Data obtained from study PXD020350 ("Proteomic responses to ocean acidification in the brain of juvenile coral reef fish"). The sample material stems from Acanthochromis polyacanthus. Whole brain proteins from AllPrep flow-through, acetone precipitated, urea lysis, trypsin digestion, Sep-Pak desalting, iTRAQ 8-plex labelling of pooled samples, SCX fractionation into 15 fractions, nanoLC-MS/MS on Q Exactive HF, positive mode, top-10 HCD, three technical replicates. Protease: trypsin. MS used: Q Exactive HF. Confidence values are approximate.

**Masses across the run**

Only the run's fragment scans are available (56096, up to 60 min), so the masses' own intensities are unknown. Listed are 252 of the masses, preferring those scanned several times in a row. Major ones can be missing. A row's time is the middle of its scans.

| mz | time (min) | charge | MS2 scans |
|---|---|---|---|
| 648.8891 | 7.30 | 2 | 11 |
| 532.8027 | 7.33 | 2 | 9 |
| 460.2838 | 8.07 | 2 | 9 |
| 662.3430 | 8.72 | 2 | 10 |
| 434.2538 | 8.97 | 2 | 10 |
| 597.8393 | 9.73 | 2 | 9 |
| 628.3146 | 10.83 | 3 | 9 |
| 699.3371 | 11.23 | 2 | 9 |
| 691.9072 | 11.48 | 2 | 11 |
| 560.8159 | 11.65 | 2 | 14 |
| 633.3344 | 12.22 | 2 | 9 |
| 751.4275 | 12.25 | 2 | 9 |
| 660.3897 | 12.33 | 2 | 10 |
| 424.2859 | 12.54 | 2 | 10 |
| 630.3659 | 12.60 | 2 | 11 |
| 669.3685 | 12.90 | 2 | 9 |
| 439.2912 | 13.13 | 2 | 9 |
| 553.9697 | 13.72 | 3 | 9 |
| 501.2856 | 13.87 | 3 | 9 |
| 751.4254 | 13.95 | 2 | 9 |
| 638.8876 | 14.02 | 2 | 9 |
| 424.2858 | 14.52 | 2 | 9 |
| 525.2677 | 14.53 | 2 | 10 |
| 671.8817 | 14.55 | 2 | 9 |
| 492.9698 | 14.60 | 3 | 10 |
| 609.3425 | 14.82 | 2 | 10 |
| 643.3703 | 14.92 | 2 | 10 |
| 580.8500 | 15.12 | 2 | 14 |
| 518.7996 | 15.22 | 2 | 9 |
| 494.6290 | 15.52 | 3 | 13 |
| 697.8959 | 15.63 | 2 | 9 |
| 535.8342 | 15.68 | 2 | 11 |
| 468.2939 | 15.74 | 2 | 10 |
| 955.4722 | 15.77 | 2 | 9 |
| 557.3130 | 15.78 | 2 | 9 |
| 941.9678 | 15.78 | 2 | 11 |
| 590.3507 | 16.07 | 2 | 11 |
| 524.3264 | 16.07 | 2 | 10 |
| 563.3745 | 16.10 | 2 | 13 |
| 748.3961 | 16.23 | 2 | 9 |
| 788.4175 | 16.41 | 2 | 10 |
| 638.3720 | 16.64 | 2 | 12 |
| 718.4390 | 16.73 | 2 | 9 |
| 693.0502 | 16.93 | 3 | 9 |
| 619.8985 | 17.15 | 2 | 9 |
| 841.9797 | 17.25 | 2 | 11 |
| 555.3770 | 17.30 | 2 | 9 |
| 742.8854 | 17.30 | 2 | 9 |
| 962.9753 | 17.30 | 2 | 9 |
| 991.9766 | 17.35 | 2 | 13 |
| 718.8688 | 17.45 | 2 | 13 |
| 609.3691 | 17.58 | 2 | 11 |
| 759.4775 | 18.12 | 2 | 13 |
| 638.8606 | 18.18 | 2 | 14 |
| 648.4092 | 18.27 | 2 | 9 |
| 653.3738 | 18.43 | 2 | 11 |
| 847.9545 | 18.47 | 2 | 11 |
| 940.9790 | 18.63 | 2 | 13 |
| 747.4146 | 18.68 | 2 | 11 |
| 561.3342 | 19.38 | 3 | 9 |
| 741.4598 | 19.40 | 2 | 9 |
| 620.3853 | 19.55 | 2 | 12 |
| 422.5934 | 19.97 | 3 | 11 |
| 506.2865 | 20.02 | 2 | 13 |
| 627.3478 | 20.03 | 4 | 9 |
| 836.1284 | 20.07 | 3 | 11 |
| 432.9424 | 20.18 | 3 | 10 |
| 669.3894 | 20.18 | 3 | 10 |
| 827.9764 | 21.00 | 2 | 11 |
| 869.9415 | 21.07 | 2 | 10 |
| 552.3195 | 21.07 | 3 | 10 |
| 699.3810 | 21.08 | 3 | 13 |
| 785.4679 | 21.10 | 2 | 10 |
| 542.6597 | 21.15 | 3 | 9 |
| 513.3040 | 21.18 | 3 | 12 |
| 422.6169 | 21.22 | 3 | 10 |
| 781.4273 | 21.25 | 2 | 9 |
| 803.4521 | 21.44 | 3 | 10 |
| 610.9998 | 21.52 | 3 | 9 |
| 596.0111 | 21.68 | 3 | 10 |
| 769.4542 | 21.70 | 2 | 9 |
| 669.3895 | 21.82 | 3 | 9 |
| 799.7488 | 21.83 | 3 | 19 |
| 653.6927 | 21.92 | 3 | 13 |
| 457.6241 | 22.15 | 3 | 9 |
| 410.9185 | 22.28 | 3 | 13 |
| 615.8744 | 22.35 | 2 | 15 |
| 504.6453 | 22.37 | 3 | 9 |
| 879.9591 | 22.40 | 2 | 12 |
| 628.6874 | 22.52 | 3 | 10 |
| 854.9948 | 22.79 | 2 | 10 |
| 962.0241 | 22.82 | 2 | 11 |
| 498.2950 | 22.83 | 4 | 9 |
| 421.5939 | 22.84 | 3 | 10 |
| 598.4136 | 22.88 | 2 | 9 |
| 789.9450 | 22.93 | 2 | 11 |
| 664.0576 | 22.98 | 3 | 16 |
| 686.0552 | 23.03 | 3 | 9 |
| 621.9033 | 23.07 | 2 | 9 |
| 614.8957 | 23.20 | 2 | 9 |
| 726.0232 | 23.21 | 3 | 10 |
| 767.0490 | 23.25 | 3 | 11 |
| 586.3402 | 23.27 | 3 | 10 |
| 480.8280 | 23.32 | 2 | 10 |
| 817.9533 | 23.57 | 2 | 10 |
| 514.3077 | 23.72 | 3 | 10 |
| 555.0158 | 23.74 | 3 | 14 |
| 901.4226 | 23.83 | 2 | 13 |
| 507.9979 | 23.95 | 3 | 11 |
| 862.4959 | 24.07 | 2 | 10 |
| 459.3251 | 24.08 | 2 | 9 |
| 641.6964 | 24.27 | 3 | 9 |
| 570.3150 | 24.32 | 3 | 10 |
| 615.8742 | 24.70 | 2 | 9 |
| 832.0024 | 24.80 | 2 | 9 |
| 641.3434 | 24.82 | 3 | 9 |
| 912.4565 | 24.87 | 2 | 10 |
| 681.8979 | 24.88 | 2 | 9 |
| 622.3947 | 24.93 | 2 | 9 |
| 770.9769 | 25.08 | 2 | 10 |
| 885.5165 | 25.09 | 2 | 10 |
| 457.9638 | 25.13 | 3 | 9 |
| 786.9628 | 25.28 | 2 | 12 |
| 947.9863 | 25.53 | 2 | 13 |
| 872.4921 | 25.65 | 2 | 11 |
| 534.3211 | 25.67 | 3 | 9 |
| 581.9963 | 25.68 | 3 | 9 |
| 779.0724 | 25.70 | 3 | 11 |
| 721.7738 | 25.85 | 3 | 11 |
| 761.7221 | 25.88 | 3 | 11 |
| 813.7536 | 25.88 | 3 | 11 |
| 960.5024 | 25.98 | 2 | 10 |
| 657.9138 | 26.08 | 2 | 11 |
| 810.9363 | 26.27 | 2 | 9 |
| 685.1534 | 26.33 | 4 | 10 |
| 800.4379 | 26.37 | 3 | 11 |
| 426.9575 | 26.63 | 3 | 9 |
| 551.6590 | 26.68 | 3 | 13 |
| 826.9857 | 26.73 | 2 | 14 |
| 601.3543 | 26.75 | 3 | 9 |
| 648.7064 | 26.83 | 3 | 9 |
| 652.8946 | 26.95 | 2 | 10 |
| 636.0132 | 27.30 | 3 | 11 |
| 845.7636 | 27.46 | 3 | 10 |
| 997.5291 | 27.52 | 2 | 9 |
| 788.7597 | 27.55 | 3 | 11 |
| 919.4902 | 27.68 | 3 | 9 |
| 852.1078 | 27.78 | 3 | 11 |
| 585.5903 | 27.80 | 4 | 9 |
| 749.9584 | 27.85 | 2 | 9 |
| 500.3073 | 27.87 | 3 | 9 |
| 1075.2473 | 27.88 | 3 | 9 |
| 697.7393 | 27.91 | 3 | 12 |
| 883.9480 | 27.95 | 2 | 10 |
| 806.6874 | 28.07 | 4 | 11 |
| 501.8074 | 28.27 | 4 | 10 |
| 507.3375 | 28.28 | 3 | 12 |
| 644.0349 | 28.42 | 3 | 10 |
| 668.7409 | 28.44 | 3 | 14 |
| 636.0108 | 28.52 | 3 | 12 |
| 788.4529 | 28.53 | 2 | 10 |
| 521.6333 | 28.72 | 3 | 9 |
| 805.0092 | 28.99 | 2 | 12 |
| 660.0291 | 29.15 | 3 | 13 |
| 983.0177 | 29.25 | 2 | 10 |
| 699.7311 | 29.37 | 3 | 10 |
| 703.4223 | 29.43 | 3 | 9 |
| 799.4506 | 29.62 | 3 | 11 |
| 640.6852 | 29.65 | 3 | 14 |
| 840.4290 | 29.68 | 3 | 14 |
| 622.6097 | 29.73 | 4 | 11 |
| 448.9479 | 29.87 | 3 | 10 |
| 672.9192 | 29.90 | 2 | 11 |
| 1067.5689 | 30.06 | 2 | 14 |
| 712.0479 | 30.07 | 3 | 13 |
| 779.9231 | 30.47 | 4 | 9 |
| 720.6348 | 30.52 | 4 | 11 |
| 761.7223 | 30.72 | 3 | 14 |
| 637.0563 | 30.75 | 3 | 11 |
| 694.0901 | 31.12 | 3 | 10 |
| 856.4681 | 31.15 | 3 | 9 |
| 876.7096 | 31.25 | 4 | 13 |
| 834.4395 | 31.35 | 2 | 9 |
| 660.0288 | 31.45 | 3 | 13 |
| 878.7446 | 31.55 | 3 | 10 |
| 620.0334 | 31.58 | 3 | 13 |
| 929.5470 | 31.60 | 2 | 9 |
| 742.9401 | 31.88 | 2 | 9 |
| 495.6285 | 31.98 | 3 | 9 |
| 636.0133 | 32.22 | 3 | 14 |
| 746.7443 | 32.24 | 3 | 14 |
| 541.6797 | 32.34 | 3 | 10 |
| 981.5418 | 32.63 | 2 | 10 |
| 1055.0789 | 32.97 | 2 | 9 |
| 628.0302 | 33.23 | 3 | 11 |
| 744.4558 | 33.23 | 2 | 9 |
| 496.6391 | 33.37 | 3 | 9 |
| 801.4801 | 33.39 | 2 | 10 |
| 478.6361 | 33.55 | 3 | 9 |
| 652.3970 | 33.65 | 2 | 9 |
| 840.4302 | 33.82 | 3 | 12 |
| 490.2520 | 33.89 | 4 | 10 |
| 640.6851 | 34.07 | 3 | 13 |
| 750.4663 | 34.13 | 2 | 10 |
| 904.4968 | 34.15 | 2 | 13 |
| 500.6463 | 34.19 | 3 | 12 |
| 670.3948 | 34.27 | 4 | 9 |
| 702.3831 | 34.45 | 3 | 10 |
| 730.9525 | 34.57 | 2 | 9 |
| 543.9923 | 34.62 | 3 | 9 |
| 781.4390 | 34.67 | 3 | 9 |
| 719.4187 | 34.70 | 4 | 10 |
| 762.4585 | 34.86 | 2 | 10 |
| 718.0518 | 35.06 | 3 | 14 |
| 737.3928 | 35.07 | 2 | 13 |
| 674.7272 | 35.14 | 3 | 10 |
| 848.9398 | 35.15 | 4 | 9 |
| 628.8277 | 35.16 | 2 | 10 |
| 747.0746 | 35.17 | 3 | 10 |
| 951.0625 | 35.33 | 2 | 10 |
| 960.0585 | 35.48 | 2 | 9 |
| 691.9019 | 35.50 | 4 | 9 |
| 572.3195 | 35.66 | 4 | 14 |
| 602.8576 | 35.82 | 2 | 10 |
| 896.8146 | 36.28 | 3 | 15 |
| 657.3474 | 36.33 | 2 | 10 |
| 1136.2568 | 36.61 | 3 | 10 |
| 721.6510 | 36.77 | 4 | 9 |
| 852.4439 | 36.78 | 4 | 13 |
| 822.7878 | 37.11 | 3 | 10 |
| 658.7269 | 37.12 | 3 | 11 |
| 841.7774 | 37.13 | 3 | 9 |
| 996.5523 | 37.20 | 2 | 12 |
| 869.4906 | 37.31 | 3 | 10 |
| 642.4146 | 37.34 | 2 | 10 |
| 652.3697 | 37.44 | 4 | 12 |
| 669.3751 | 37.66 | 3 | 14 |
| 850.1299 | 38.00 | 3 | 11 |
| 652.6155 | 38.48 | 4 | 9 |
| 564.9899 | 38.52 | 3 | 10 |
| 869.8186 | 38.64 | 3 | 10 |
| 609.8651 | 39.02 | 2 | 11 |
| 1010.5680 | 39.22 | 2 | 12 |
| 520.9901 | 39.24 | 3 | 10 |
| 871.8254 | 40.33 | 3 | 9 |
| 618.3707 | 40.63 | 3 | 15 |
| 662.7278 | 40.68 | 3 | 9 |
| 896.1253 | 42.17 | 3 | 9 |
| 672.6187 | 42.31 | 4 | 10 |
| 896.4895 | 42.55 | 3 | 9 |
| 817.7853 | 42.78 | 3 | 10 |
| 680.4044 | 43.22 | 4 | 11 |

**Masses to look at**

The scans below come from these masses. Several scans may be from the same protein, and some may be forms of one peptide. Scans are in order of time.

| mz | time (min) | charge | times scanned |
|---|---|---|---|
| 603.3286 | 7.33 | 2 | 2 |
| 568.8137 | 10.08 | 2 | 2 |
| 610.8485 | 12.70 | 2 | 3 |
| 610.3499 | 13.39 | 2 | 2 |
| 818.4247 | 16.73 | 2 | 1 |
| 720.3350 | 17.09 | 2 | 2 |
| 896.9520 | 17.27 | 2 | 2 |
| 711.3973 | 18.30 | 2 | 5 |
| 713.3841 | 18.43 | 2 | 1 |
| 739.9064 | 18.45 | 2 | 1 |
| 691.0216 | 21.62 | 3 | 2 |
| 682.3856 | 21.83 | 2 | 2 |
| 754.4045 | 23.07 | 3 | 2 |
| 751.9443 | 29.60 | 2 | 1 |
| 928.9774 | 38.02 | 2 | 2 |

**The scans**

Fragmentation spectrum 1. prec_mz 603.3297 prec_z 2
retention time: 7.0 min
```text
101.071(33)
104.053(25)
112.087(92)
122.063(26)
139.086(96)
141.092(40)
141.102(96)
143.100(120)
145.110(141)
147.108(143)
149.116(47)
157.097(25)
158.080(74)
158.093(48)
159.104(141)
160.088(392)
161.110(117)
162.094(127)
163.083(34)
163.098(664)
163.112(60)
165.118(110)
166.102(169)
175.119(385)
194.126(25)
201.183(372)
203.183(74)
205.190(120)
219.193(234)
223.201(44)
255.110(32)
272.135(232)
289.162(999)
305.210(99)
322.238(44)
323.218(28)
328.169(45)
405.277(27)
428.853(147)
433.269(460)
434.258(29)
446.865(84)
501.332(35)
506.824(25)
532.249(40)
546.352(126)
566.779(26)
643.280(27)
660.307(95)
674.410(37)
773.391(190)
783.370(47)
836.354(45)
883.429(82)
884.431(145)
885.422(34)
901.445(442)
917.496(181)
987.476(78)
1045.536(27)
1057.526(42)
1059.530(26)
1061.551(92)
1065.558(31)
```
Matched peaks: y(1) +R 175.119, y(2) +N 289.162, y(4) +QD 532.249, y(5) +Q 660.307, y(6) +L 773.391, b(1) +(itraq8)-Q 433.269, b(2) +L 546.352, b(3) +Q 674.410, b(5) +QD 917.496, y(1)-NH3 158.093, y(2)-NH3 272.135, y(5)-NH3 643.280, a(1) 405.277, immonium Q 101.071, immonium R-NH3 112.087, cleaved tag 305.210
Possible peptides:
1. (itraq8)-QLQQDNR - 99%
Protein: Structural maintenance of chromosomes protein (A0A3Q1HE93)

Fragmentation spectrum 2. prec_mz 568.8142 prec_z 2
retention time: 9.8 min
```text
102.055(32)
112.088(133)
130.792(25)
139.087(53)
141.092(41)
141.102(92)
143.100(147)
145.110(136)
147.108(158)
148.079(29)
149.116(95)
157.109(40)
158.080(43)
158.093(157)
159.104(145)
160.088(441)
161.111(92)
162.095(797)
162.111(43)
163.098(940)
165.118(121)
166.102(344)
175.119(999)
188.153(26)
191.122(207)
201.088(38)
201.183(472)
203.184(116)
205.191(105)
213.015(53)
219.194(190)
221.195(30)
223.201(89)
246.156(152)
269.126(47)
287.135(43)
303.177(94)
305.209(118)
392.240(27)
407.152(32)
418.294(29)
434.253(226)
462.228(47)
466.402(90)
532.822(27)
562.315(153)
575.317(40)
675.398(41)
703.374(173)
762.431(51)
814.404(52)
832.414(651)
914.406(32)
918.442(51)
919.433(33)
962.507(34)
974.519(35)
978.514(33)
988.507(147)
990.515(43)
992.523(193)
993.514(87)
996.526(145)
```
Matched peaks: y(1) +R 175.119, y(4) +SAE 462.228, y(5) +L 575.317, y(6) +Q 703.374, b(1) +(itraq8)-E 434.253, b(2) +Q 562.315, b(3) +L 675.398, b(4) +S 762.431, b(6) +AE 962.507, y(1)-H2O 157.109, y(1)-NH3 158.093, y(2)-NH3 287.135, immonium E 102.055, immonium R-NH3 112.088
Possible peptides:
1. (itraq8)-EQLSAER - 98%
Protein: Structural maintenance of chromosomes protein (A0A3Q1HE93)

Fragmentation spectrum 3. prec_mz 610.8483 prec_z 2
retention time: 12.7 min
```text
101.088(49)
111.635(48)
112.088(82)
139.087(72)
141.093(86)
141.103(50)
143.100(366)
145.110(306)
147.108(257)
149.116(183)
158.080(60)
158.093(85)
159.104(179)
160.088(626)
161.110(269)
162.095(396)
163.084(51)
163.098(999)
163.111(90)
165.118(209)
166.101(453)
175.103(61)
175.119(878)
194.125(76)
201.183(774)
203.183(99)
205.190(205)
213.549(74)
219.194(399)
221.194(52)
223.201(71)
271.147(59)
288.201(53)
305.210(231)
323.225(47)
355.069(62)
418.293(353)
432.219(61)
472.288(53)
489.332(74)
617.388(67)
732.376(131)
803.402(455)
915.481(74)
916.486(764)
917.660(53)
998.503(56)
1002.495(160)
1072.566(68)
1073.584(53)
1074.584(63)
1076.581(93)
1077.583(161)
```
Matched peaks: y(1) +R 175.119, y(3) +QE 432.219, y(6) +QAT 732.376, y(7) +A 803.402, b(1) +(itraq8)-L 418.293, b(2) +A 489.332, b(3) +Q 617.388, y(1)-NH3 158.093, immonium R-NH3 112.088, cleaved tag 305.210
Possible peptides:
1. (itraq8)-LAQATQER - 95%
Protein: Structural maintenance of chromosomes protein (A0A3Q1HE93)

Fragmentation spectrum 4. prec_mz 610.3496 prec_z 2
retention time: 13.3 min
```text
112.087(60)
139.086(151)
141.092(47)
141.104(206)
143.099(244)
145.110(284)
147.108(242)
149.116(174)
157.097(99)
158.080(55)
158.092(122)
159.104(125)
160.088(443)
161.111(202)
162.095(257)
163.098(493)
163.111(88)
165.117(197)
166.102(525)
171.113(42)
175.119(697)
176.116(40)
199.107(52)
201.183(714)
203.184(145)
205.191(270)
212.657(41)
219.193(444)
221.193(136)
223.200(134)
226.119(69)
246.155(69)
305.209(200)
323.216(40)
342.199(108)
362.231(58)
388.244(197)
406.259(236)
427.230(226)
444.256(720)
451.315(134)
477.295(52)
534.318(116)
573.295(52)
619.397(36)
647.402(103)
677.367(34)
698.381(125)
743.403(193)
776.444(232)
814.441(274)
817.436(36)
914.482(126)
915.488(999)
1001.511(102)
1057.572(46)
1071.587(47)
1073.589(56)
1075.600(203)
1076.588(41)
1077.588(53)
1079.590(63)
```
Matched peaks: y(1) +R 175.119, y(2) +A 246.155, y(4) +PT 444.256, y(5) +E 573.295, y(7) +GL 743.403, y(8) +A 814.441, b(1) +(itraq8)-T 406.259, b(2) +A 477.295, b(3) +G 534.318, b(4) +L 647.402, b(5) +E 776.444, y(1)-NH3 158.092, y(4)-NH3 427.230, immonium R-NH3 112.087, cleaved tag 305.209
Possible peptides:
1. (itraq8)-TAGLEPTAR - 99%
Protein: Contactin 2 (A0A3Q1F0D3)

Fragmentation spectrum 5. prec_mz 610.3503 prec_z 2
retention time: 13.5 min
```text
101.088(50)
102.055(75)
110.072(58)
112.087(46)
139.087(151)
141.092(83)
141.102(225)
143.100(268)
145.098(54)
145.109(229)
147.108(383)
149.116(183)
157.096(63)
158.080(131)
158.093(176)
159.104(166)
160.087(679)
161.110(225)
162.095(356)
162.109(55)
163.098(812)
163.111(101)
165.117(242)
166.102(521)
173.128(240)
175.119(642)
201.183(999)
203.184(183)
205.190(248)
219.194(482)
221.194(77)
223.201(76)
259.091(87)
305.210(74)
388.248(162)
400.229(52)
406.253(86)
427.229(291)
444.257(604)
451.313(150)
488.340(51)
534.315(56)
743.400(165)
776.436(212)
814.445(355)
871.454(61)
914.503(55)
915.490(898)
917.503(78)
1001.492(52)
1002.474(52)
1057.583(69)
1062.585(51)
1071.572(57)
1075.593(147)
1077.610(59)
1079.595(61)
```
Same precursor as scan 4 and at about the same time. Shared peaks include scan 4's b(1), b(3), b(5), y(1), y(4), y(7) and y(8).
Matched peaks: y(1) +R 175.119, y(4) +PTA 444.257, y(7) +GLE 743.400, y(8) +A 814.445, b(1) +(itraq8)-T 406.253, b(3) +AG 534.315, b(5) +LE 776.436, y(1)-NH3 158.093, y(4)-NH3 427.229, immonium E 102.055, immonium R-NH3 112.087, cleaved tag 305.210
Possible peptides:
1. (itraq8)-TAGLEPTAR - 99%
Protein: Contactin 2 (A0A3Q1F0D3)

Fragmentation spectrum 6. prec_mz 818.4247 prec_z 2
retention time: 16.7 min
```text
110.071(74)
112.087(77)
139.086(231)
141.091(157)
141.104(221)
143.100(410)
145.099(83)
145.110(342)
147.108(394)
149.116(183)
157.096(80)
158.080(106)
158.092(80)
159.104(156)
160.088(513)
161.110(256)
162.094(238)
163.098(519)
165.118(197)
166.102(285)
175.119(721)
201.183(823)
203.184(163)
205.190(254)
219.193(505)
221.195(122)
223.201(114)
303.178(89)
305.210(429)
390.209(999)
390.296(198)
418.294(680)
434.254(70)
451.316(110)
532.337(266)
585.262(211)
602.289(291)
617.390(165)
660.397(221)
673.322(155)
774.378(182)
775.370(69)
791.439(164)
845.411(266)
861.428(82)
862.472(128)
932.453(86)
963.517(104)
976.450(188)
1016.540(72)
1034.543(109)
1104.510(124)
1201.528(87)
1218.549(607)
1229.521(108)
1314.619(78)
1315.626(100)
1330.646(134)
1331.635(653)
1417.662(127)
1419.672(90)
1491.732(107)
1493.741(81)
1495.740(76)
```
Matched peaks: y(1) +R 175.119, y(2) +Q 303.178, y(3) +S 390.209, y(5) +PD 602.289, y(6) +A 673.322, y(7) +T 774.378, y(8) +A 845.411, y(9) +M 976.450, y(10) +Q 1104.510, y(11) +N 1218.549, b(1) +(itraq8)-I 418.294, b(2) +N 532.337, b(3) +Q 660.397, b(4) +M 791.439, b(5) +A 862.472, b(6) +T 963.517, y(1)-NH3 158.092, y(5)-NH3 585.262, y(11)-NH3 1201.528, b(7)-H2O 1016.540, a(1) 390.296, immonium R-NH3 112.087, cleaved tag 305.210
Possible peptides:
1. (itraq8)-INQMATAPDSQR - 99%
Protein: Structural maintenance of chromosomes protein (A0A3Q1HE93)

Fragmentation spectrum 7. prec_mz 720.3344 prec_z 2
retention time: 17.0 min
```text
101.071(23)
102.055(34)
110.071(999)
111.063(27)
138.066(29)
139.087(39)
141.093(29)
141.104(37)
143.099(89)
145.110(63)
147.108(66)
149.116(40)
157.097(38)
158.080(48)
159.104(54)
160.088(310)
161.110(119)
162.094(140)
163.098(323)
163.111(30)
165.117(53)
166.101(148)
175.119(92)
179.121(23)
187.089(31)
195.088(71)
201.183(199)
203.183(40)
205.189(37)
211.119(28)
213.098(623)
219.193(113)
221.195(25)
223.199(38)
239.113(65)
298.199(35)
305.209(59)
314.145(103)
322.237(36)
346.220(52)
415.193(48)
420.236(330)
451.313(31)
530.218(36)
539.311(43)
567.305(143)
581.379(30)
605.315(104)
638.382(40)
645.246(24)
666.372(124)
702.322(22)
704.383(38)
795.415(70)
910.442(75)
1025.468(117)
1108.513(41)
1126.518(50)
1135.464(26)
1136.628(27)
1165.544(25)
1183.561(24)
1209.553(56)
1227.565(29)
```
Matched peaks: y(2) +HG 213.098, y(3) +T 314.145, y(4) +T 415.193, y(5) +D 530.218, y(6) +D 645.246, b(1) +(itraq8)-D 420.236, b(2) +F 567.305, b(3) +V 666.372, b(4) +E 795.415, b(5) +D 910.442, b(6) +D 1025.468, b(7) +T 1126.518, b(8) +T 1227.565, y(2)-H2O 195.088, b(7)-H2O 1108.513, b(8)-H2O 1209.553, a(2) 539.311, a(3) 638.382, TH-CO internal 211.119, TH internal 239.113, immonium E 102.055, immonium H 110.071, cleaved tag 305.209
Possible peptides:
1. (itraq8)-DFVEDDTTHG - 99%
Protein: Structural maintenance of chromosomes protein (A0A3Q1HE93)

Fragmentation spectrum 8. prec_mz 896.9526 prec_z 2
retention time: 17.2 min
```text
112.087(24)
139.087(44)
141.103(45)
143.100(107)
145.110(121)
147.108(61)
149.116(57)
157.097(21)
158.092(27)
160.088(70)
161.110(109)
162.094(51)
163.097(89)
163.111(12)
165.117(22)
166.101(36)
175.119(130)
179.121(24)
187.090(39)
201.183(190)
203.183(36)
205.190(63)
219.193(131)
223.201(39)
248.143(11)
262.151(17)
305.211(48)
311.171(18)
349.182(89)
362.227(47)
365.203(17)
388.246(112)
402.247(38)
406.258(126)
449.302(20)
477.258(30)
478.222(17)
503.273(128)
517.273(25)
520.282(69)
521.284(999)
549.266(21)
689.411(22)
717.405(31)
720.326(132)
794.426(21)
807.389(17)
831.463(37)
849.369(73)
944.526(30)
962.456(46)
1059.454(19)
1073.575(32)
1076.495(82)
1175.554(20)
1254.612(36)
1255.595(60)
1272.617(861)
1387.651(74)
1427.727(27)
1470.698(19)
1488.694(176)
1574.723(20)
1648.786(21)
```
Matched peaks: y(1) +R 175.119, y(2) +S 262.151, y(3) +S 349.182, y(4) +E 478.222, y(5) +A 549.266, y(7) +GN 720.326, y(8) +E 849.369, y(9) +I 962.456, y(10) +N 1076.495, y(11) +V 1175.554, y(12) +P 1272.617, y(13) +D 1387.651, b(1) +(itraq8)-T 406.258, b(2) +D 521.284, b(4) +PV 717.405, b(5) +N 831.463, b(6) +I 944.526, b(7) +E 1073.575, y(1)-NH3 158.092, y(10)-NH3 1059.454, y(12)-H2O 1254.612, y(12)-NH3 1255.595, b(2)-H2O 503.273, a(4) 689.411, PVN internal 311.171, immonium R-NH3 112.087, cleaved tag 305.211
Possible peptides:
1. (itraq8)-TDPVNIEGNAESSR - 99%
Protein: Contactin 2 (A0A3Q1F0D3)

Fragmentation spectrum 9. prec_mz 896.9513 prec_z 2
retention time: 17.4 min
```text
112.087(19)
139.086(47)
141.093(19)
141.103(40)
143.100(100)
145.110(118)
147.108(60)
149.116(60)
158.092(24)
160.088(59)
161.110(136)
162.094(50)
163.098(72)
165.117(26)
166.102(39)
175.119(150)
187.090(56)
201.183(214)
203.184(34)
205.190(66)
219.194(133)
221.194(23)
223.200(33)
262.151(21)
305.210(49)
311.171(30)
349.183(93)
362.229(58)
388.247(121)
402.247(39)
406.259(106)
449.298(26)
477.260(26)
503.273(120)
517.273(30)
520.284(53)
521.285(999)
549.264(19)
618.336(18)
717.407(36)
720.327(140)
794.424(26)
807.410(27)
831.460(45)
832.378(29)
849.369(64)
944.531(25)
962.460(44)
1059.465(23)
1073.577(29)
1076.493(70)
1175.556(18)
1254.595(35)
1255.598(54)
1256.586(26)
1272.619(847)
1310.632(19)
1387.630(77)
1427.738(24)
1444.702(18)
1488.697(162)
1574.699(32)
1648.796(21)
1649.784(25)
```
Same precursor as scan 8 and at about the same time. Shared peaks include that scan's y(5), y(7), y(8), y(9), y(10), y(11), y(12) and y(13).
Matched peaks: y(1) +R 175.119, y(2) +S 262.151, y(3) +S 349.183, y(5) +AE 549.264, y(7) +GN 720.327, y(8) +E 849.369, y(9) +I 962.460, y(10) +N 1076.493, y(11) +V 1175.556, y(12) +P 1272.619, y(13) +D 1387.630, b(1) +(itraq8)-T 406.259, b(2) +D 521.285, b(3) +P 618.336, b(4) +V 717.407, b(5) +N 831.460, b(6) +I 944.531, b(7) +E 1073.577, b(11) 1444.702, y(1)-NH3 158.092, y(10)-NH3 1059.465, y(12)-H2O 1254.595, y(12)-NH3 1255.598, b(2)-H2O 503.273, PVN internal 311.171, immonium R-NH3 112.087, cleaved tag 305.210
Possible peptides:
1. (itraq8)-TDPVNIEGNAESSR - 99%
Protein: Contactin 2 (A0A3Q1F0D3)

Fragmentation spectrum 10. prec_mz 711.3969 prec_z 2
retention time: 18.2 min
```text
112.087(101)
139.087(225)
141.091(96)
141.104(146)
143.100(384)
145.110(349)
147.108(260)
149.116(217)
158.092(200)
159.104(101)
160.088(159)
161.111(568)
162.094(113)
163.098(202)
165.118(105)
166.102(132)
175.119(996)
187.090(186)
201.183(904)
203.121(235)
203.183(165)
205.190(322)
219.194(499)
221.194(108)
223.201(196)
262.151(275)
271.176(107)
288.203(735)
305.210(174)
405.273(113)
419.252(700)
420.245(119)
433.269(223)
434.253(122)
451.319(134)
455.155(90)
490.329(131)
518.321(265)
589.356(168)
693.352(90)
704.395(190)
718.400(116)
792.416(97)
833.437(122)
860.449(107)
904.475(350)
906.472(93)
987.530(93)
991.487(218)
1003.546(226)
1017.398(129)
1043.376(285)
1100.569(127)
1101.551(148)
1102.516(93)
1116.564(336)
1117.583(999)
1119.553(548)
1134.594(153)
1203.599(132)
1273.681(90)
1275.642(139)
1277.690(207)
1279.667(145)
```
Matched peaks: y(1) +R 175.119, y(2) +L 288.203, y(6) 704.395, y(7) +E 833.437, y(8) +A 904.475, y(9) +V 1003.546, b(1) +(itraq8)-N 419.252, b(2) +V 518.321, b(3) +A 589.356, b(4) +E 718.400, b(6) +TS 906.472, b(8) +VE 1134.594, y(1)-NH3 158.092, y(2)-NH3 271.176, b(7)-H2O 987.530, b(8)-H2O 1116.564, b(8)-NH3 1117.583, a(2) 490.329, immonium R-NH3 112.087, cleaved tag 305.210
Possible peptides:
1. (itraq8)-NVAETSVELR - 99%
Protein: Contactin 2 (A0A3Q1F0D3)

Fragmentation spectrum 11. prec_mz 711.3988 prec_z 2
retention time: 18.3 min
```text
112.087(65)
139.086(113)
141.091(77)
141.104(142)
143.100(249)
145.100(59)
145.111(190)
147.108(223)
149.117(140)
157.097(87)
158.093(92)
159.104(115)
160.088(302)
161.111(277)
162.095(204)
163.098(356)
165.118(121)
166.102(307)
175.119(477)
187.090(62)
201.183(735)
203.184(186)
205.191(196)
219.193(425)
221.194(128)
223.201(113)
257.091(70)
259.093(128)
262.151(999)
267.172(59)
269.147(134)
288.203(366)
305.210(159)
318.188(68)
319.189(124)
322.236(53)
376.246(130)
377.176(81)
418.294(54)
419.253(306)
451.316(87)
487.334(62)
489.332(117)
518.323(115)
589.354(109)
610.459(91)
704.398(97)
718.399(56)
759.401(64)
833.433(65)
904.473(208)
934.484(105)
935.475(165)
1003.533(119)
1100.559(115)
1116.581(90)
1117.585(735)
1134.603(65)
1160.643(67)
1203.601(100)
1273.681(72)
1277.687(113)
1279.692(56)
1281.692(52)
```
The same precursor as scan 10 and at about the same time. Shared peaks include scan 10's b(4), b(8), y(1), y(2), y(6), y(7), y(8) and y(9).
Matched peaks: y(1) +R 175.119, y(2) +L 288.203, y(6) 704.398, y(7) +E 833.433, y(8) +A 904.473, y(9) +V 1003.533, b(1) +(itraq8)-N 419.253, b(2) +V 518.323, b(3) +A 589.354, b(4) +E 718.399, b(8) 1134.603, y(1)-NH3 158.093, b(8)-H2O 1116.581, b(8)-NH3 1117.585, immonium R-NH3 112.087, cleaved tag 305.210
Possible peptides:
1. (itraq8)-NVAETSVELR - 99%
Protein: Contactin 2 (A0A3Q1F0D3)

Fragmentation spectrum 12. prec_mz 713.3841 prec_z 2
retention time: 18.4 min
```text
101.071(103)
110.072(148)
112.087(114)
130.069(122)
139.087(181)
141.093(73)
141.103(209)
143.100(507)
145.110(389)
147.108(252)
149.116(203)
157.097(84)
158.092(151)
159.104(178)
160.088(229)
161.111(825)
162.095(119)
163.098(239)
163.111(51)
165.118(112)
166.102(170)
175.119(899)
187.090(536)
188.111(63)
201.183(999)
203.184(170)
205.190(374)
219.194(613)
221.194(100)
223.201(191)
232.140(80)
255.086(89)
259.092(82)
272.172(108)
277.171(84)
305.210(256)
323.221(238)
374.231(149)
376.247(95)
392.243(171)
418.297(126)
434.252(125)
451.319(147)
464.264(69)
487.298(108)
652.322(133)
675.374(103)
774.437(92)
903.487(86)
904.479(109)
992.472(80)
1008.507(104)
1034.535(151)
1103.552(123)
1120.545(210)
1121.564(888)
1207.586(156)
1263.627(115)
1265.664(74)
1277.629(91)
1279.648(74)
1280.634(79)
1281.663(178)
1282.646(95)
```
Matched peaks: y(1) +R 175.119, y(4) +QLA 487.298, y(6) +ST 675.374, y(7) +V 774.437, y(8) +E 903.487, y(9) +M 1034.535, b(1) +(itraq8)-S 392.243, b(3) +ME 652.322, y(1)-NH3 158.092, immonium Q 101.071, immonium R-NH3 112.087, cleaved tag 305.210
Possible peptides:
1. (itraq8)-SMEVSTQLAR - 90%
Protein: Structural maintenance of chromosomes protein (A0A3Q1HE93)

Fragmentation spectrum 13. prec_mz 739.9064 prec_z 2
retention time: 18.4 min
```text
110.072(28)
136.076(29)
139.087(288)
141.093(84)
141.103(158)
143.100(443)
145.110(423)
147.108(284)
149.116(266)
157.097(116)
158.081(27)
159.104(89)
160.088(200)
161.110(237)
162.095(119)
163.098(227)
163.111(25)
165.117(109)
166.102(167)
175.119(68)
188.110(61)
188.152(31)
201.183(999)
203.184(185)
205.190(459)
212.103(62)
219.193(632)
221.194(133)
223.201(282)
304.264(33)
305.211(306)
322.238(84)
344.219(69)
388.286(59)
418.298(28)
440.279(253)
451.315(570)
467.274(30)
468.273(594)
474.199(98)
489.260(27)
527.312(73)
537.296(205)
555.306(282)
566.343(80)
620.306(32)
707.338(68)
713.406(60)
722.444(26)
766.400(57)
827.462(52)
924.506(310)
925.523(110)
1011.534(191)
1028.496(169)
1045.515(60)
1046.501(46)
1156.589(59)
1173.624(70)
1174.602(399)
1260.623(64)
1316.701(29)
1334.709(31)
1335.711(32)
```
Matched peaks: y(1) +K(itraq8) 451.315, y(2) +D 566.343, y(3) +F 713.406, y(5) +PN 924.506, y(6) +S 1011.534, b(1) +(itraq8)-Y 468.273, b(2) +S 555.306, b(4) +PN 766.400, b(6) +FD 1028.496, b(2)-H2O 537.296, a(1) 440.279, a(2) 527.312, PNFD internal 474.199, immonium Y 136.076, cleaved tag 305.211
Possible peptides:
1. (itraq8)-YSPNFDK(itraq8) - 99%
Protein: Structural maintenance of chromosomes protein (A0A3Q1HE93)

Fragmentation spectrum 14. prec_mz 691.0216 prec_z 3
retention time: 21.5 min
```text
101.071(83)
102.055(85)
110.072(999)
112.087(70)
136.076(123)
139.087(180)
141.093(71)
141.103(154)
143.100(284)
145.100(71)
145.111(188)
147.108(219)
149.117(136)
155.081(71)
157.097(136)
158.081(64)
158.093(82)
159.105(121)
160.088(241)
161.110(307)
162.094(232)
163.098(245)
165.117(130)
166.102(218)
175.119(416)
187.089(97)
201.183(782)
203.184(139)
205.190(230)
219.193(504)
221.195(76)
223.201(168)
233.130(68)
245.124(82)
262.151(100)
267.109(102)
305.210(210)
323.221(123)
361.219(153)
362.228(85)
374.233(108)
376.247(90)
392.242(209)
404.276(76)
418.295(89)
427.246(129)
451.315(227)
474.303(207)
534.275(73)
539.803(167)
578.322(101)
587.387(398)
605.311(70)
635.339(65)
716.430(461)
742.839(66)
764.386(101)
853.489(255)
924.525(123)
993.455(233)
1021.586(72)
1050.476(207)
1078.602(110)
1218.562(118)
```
Matched peaks: y(1) +R 175.119, y(2) +S 262.151, y(3) +V 361.219, y(4) +I 474.303, y(5) +I 587.387, y(6) +E 716.430, y(7) +H 853.489, y(7)(2+) 427.246, y(8) +A 924.525, y(9) +P 1021.586, y(10) +G 1078.602, y(10)(2+) 539.803, b(1) +(itraq8)-S 392.242, b(2) +W 578.322, b(3) +G 635.339, b(4) +E 764.386, b(7) +GGD 993.455, b(8) +G 1050.476, b(10) +PA 1218.562, b(12)(2+) +HE 742.839, y(1)-NH3 158.093, y(2)-NH3 245.124, GP internal 155.081, HE internal 267.109, immonium E 102.055, immonium H 110.072, immonium R-NH3 112.087, cleaved tag 305.210
Possible peptides:
1. (itraq8)-SWGEGGDGPAHEIIVSR - 99%
Protein: Contactin 2 (A0A3Q1F0D3)

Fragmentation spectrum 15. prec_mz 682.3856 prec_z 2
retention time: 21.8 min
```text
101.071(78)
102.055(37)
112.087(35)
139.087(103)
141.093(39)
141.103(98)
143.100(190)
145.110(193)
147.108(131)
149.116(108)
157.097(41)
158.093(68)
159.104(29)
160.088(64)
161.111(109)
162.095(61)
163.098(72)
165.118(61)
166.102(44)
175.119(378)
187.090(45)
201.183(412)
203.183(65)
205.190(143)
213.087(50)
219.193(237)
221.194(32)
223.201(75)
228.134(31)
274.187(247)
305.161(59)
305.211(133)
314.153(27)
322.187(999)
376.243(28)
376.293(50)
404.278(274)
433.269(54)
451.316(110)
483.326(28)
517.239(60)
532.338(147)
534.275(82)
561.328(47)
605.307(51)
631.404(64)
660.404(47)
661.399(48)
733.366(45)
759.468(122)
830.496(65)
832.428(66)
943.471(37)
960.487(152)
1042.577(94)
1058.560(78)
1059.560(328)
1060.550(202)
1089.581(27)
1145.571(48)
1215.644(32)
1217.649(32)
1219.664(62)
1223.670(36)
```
Matched peaks: y(1) +R 175.119, y(2) +F 322.187, y(4) +PD 534.275, y(5) +A 605.307, y(6) +Q 733.366, y(7) +V 832.428, y(8) +Q 960.487, b(1) +(itraq8)-V 404.278, b(2) +Q 532.338, b(3) +V 631.404, b(4) +Q 759.468, b(5) +A 830.496, b(7) +PD 1042.577, y(1)-NH3 158.093, y(2)-NH3 305.161, y(4)-NH3 517.239, y(8)-NH3 943.471, a(1) 376.293, PD internal 213.087, QV internal 228.134, immonium Q 101.071, immonium R-NH3 112.087, cleaved tag 305.211
Possible peptides:
1. (itraq8)-VQVQAPDFR - 99%
Protein: Contactin 2 (A0A3Q1F0D3)

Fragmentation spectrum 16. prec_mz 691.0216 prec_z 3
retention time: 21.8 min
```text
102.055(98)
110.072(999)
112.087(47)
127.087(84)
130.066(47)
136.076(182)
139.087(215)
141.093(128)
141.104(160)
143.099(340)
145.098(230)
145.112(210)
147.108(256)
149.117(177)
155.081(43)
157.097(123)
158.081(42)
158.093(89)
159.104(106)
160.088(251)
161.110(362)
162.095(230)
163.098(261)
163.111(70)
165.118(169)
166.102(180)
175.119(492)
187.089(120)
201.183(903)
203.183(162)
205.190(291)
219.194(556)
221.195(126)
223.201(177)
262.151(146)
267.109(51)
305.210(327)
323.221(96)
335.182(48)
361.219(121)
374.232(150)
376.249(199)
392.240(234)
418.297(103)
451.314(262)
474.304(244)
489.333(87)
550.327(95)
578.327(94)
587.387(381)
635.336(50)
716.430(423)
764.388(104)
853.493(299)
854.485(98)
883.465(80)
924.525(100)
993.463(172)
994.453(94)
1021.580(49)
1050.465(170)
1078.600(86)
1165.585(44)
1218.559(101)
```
Same precursor as scan 14 and at about the same time. The peaks in common include that scan's y(3), y(4), y(5), y(6), y(7), y(8), y(9) and y(10).
Matched peaks: y(1) +R 175.119, y(2) +S 262.151, y(3) +V 361.219, y(4) +I 474.304, y(5) +I 587.387, y(6) +E 716.430, y(7) +H 853.493, y(8) +A 924.525, y(9) +P 1021.580, y(10) +G 1078.600, b(1) +(itraq8)-S 392.240, b(2) +W 578.327, b(4) +GE 764.388, b(7) +GGD 993.463, b(10) +GPA 1218.559, y(1)-NH3 158.093, a(2) 550.327, immonium E 102.055, immonium H 110.072, immonium R-NH3 112.087, cleaved tag 305.210
Possible peptides:
1. (itraq8)-SWGEGGDGPAHEIIVSR - 99%
Protein: Contactin 2 (A0A3Q1F0D3)

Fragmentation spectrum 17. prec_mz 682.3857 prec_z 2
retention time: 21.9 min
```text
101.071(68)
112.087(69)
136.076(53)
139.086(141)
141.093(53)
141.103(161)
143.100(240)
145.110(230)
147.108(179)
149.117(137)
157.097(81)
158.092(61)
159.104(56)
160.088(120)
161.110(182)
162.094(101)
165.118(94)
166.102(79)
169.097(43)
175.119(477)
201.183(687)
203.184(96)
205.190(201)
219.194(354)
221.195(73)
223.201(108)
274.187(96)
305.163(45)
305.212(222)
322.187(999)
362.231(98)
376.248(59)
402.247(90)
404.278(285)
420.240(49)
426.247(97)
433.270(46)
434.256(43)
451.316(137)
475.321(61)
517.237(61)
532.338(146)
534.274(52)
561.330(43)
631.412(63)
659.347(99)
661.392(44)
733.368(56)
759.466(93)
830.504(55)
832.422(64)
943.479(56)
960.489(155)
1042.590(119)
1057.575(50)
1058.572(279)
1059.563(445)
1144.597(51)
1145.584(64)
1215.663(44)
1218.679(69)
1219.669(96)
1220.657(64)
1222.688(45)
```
Same precursor as scan 15 and at about the same time. Shared peaks include that scan's b(5), b(7), y(1), y(2), y(4), y(6), y(7) and y(8).
Matched peaks: y(1) +R 175.119, y(2) +F 322.187, y(4) +PD 534.274, y(6) +QA 733.368, y(7) +V 832.422, y(8) +Q 960.489, b(1) +(itraq8)-V 404.278, b(2) +Q 532.338, b(3) +V 631.412, b(4) +Q 759.466, b(5) +A 830.504, b(7) +PD 1042.590, y(1)-NH3 158.092, y(2)-NH3 305.163, y(4)-NH3 517.237, y(8)-NH3 943.479, immonium Q 101.071, immonium R-NH3 112.087, cleaved tag 305.212
Possible peptides:
1. (itraq8)-VQVQAPDFR - 99%
Protein: Contactin 2 (A0A3Q1F0D3)

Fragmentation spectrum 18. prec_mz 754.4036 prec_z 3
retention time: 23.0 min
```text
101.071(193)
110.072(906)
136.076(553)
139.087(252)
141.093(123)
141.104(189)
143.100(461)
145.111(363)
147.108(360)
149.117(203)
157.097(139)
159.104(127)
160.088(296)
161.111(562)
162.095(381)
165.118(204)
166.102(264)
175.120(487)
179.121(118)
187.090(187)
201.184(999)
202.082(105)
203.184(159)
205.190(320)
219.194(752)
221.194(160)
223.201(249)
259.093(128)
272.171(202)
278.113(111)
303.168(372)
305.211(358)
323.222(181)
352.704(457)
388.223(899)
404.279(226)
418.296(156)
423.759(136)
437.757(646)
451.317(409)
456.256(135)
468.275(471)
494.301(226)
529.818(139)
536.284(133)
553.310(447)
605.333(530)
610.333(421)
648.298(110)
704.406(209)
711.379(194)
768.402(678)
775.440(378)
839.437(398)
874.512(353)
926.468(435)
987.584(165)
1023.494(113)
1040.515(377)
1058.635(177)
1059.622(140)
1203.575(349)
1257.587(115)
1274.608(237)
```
Matched peaks: y(1) +R 175.120, y(2) +P 272.171, y(4) +PS 456.256, y(5) +P 553.310, y(6) +G 610.333, y(7) +T 711.379, y(8) +G 768.402, y(9) +A 839.437, y(10) +S 926.468, y(11) +N 1040.515, y(12) +Y 1203.575, y(13) +A 1274.608, b(1) +(itraq8)-Y 468.275, b(2) +H 605.333, b(2)(2+) 303.168, b(3) +V 704.406, b(3)(2+) 352.704, b(4) +A 775.440, b(4)(2+) 388.223, b(5) +V 874.512, b(5)(2+) 437.757, b(6) +L 987.584, b(6)(2+) 494.301, b(7) +A 1058.635, b(7)(2+) 529.818, y(5)-NH3 536.284, y(11)-NH3 1023.494, y(13)-NH3 1257.587, NS internal 202.082, YN internal 278.113, immonium H 110.072, immonium Y 136.076, cleaved tag 305.211
Possible peptides:
1. (itraq8)-YHVAVLAYNSAGTGPPSPR - 99%
Protein: Contactin 2 (A0A3Q1F0D3)

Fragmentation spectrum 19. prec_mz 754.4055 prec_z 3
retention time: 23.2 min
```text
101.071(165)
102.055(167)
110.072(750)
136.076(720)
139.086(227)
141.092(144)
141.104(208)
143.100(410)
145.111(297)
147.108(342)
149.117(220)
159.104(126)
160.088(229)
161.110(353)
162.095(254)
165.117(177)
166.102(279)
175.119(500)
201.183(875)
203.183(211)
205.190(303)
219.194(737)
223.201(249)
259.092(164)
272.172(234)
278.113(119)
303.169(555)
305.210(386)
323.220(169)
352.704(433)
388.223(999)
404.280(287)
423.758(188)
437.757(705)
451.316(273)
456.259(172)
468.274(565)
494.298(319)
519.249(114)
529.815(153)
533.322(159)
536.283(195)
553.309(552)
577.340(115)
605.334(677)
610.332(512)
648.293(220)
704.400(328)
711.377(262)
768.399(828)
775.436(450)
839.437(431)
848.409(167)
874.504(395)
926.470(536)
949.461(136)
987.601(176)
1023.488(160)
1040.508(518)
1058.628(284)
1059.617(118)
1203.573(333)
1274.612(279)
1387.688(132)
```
Same precursor as scan 18 and at about the same time. Recurring here: scan 18's y(6), y(7), y(8), y(9), y(10), y(11), y(12) and y(13).
Matched peaks: y(1) +R 175.119, y(2) +P 272.172, y(4) +PS 456.259, y(5) +P 553.309, y(6) +G 610.332, y(7) +T 711.377, y(8) +G 768.399, y(9) +A 839.437, y(10) +S 926.470, y(11) +N 1040.508, y(12) +Y 1203.573, y(13) +A 1274.612, y(14) +L 1387.688, b(1) +(itraq8)-Y 468.274, b(2) +H 605.334, b(2)(2+) 303.169, b(3) +V 704.400, b(3)(2+) 352.704, b(4) +A 775.436, b(4)(2+) 388.223, b(5) +V 874.504, b(5)(2+) 437.757, b(6) +L 987.601, b(6)(2+) 494.298, b(7) +A 1058.628, b(7)(2+) 529.815, y(5)-NH3 536.283, y(11)-NH3 1023.488, a(2) 577.340, YN internal 278.113, immonium H 110.072, immonium Y 136.076, cleaved tag 305.210
Possible peptides:
1. (itraq8)-YHVAVLAYNSAGTGPPSPR - 99%
Protein: Contactin 2 (A0A3Q1F0D3)

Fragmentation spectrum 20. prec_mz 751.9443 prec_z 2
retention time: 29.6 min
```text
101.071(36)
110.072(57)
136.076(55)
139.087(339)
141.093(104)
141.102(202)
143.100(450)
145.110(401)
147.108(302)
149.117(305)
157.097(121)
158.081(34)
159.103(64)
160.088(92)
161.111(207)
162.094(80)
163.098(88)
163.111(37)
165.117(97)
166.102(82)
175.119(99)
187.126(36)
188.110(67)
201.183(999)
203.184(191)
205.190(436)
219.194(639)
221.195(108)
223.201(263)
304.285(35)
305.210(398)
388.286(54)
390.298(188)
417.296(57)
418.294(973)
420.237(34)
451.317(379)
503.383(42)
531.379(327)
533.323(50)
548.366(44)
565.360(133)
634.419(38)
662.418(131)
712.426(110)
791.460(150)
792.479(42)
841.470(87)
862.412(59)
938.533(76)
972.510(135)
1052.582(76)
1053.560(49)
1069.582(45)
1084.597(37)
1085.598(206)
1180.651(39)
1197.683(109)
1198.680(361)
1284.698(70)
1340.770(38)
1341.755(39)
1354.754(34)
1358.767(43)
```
Matched peaks: y(1) +K(itraq8) 451.317, y(2) +N 565.360, y(3) +F 712.426, y(4) +E 841.470, y(5) +M 972.510, y(6) +L 1085.598, b(1) +(itraq8)-I 418.294, b(2) +L 531.379, b(3) +M 662.418, b(4) +E 791.460, b(5) +F 938.533, b(6) +N 1052.582, a(1) 390.298, a(2) 503.383, a(3) 634.419, cleaved tag 305.210
Possible peptides:
1. (itraq8)-ILMEFNK(itraq8) - 99%
Protein: Structural maintenance of chromosomes protein (A0A3Q1HE93)

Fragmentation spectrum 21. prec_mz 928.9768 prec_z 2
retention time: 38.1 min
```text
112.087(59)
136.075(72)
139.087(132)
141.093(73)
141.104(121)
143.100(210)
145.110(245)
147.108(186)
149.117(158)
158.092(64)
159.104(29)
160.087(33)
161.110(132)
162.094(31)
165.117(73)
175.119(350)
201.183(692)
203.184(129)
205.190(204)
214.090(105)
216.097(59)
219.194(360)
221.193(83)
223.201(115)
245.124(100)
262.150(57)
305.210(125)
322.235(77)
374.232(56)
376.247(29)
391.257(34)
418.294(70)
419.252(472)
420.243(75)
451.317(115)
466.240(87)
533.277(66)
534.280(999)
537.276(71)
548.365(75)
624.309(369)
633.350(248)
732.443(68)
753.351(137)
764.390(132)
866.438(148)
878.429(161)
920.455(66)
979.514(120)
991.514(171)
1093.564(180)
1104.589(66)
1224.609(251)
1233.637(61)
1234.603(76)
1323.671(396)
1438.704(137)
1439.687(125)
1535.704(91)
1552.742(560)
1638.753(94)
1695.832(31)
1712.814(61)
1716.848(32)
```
Matched peaks: y(1) +R 175.119, y(2) +S 262.150, y(4) +GF 466.240, y(5) +A 537.276, y(6) +S 624.309, y(7) +E 753.351, y(8) +L 866.438, y(9) +L 979.514, y(10) +N 1093.564, y(11) +M 1224.609, y(12) +V 1323.671, y(13) +D 1438.704, b(1) +(itraq8)-N 419.252, b(2) +D 534.280, b(3) +V 633.350, b(4) +M 764.390, b(5) +N 878.429, b(6) +L 991.514, b(7) +L 1104.589, b(8) +E 1233.637, y(1)-NH3 158.092, y(2)-NH3 245.124, a(1) 391.257, parent-NH3(2+) 920.455, SAG internal 216.097, immonium R-NH3 112.087, cleaved tag 305.210
Possible peptides:
1. (itraq8)-NDVMNLLESAGFSR - 99%
Protein: Structural maintenance of chromosomes protein (A0A3Q1HE93)

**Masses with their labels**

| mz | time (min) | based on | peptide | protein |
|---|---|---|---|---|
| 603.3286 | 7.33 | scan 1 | (itraq8)-QLQQDNR | Structural maintenance of chromosomes protein (A0A3Q1HE93) |
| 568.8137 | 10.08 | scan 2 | (itraq8)-EQLSAER | Structural maintenance of chromosomes protein (A0A3Q1HE93) |
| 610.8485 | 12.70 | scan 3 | (itraq8)-LAQATQER | Structural maintenance of chromosomes protein (A0A3Q1HE93) |
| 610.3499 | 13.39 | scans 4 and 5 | (itraq8)-TAGLEPTAR | Contactin 2 (A0A3Q1F0D3) |
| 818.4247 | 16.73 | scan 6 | (itraq8)-INQMATAPDSQR | Structural maintenance of chromosomes protein (A0A3Q1HE93) |
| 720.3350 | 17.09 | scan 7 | (itraq8)-DFVEDDTTHG | Structural maintenance of chromosomes protein (A0A3Q1HE93) |
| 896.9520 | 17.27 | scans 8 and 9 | (itraq8)-TDPVNIEGNAESSR | Contactin 2 (A0A3Q1F0D3) |
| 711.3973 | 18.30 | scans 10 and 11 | (itraq8)-NVAETSVELR | Contactin 2 (A0A3Q1F0D3) |
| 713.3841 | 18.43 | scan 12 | (itraq8)-SMEVSTQLAR | Structural maintenance of chromosomes protein (A0A3Q1HE93) |
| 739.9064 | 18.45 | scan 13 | (itraq8)-YSPNFDK(itraq8) | Structural maintenance of chromosomes protein (A0A3Q1HE93) |
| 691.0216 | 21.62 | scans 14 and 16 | (itraq8)-SWGEGGDGPAHEIIVSR | Contactin 2 (A0A3Q1F0D3) |
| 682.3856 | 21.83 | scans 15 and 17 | (itraq8)-VQVQAPDFR | Contactin 2 (A0A3Q1F0D3) |
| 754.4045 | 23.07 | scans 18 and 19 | (itraq8)-YHVAVLAYNSAGTGPPSPR | Contactin 2 (A0A3Q1F0D3) |
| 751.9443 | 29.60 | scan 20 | (itraq8)-ILMEFNK(itraq8) | Structural maintenance of chromosomes protein (A0A3Q1HE93) |
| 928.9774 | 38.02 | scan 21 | (itraq8)-NDVMNLLESAGFSR | Structural maintenance of chromosomes protein (A0A3Q1HE93) |

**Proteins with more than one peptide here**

- Scans 1, 2, 3, 6, 7, 12, 13, 20 and 21: 9 peptides of Structural maintenance of chromosomes protein (A0A3Q1HE93). These scans cover residues 119-132, 144-155, 289-295, 365-372, 572-578, 615-621, 635-644, 806-812 and 1208-1217 of its 1217 residues.
- Scans 4, 5, 8, 9, 10, 11, 14, 15, 16, 17, 18 and 19: 6 peptides of Contactin 2 (A0A3Q1F0D3). These scans cover residues 242-250, 448-457, 488-501, 696-704, 714-732 and 816-832 of its 870 residues.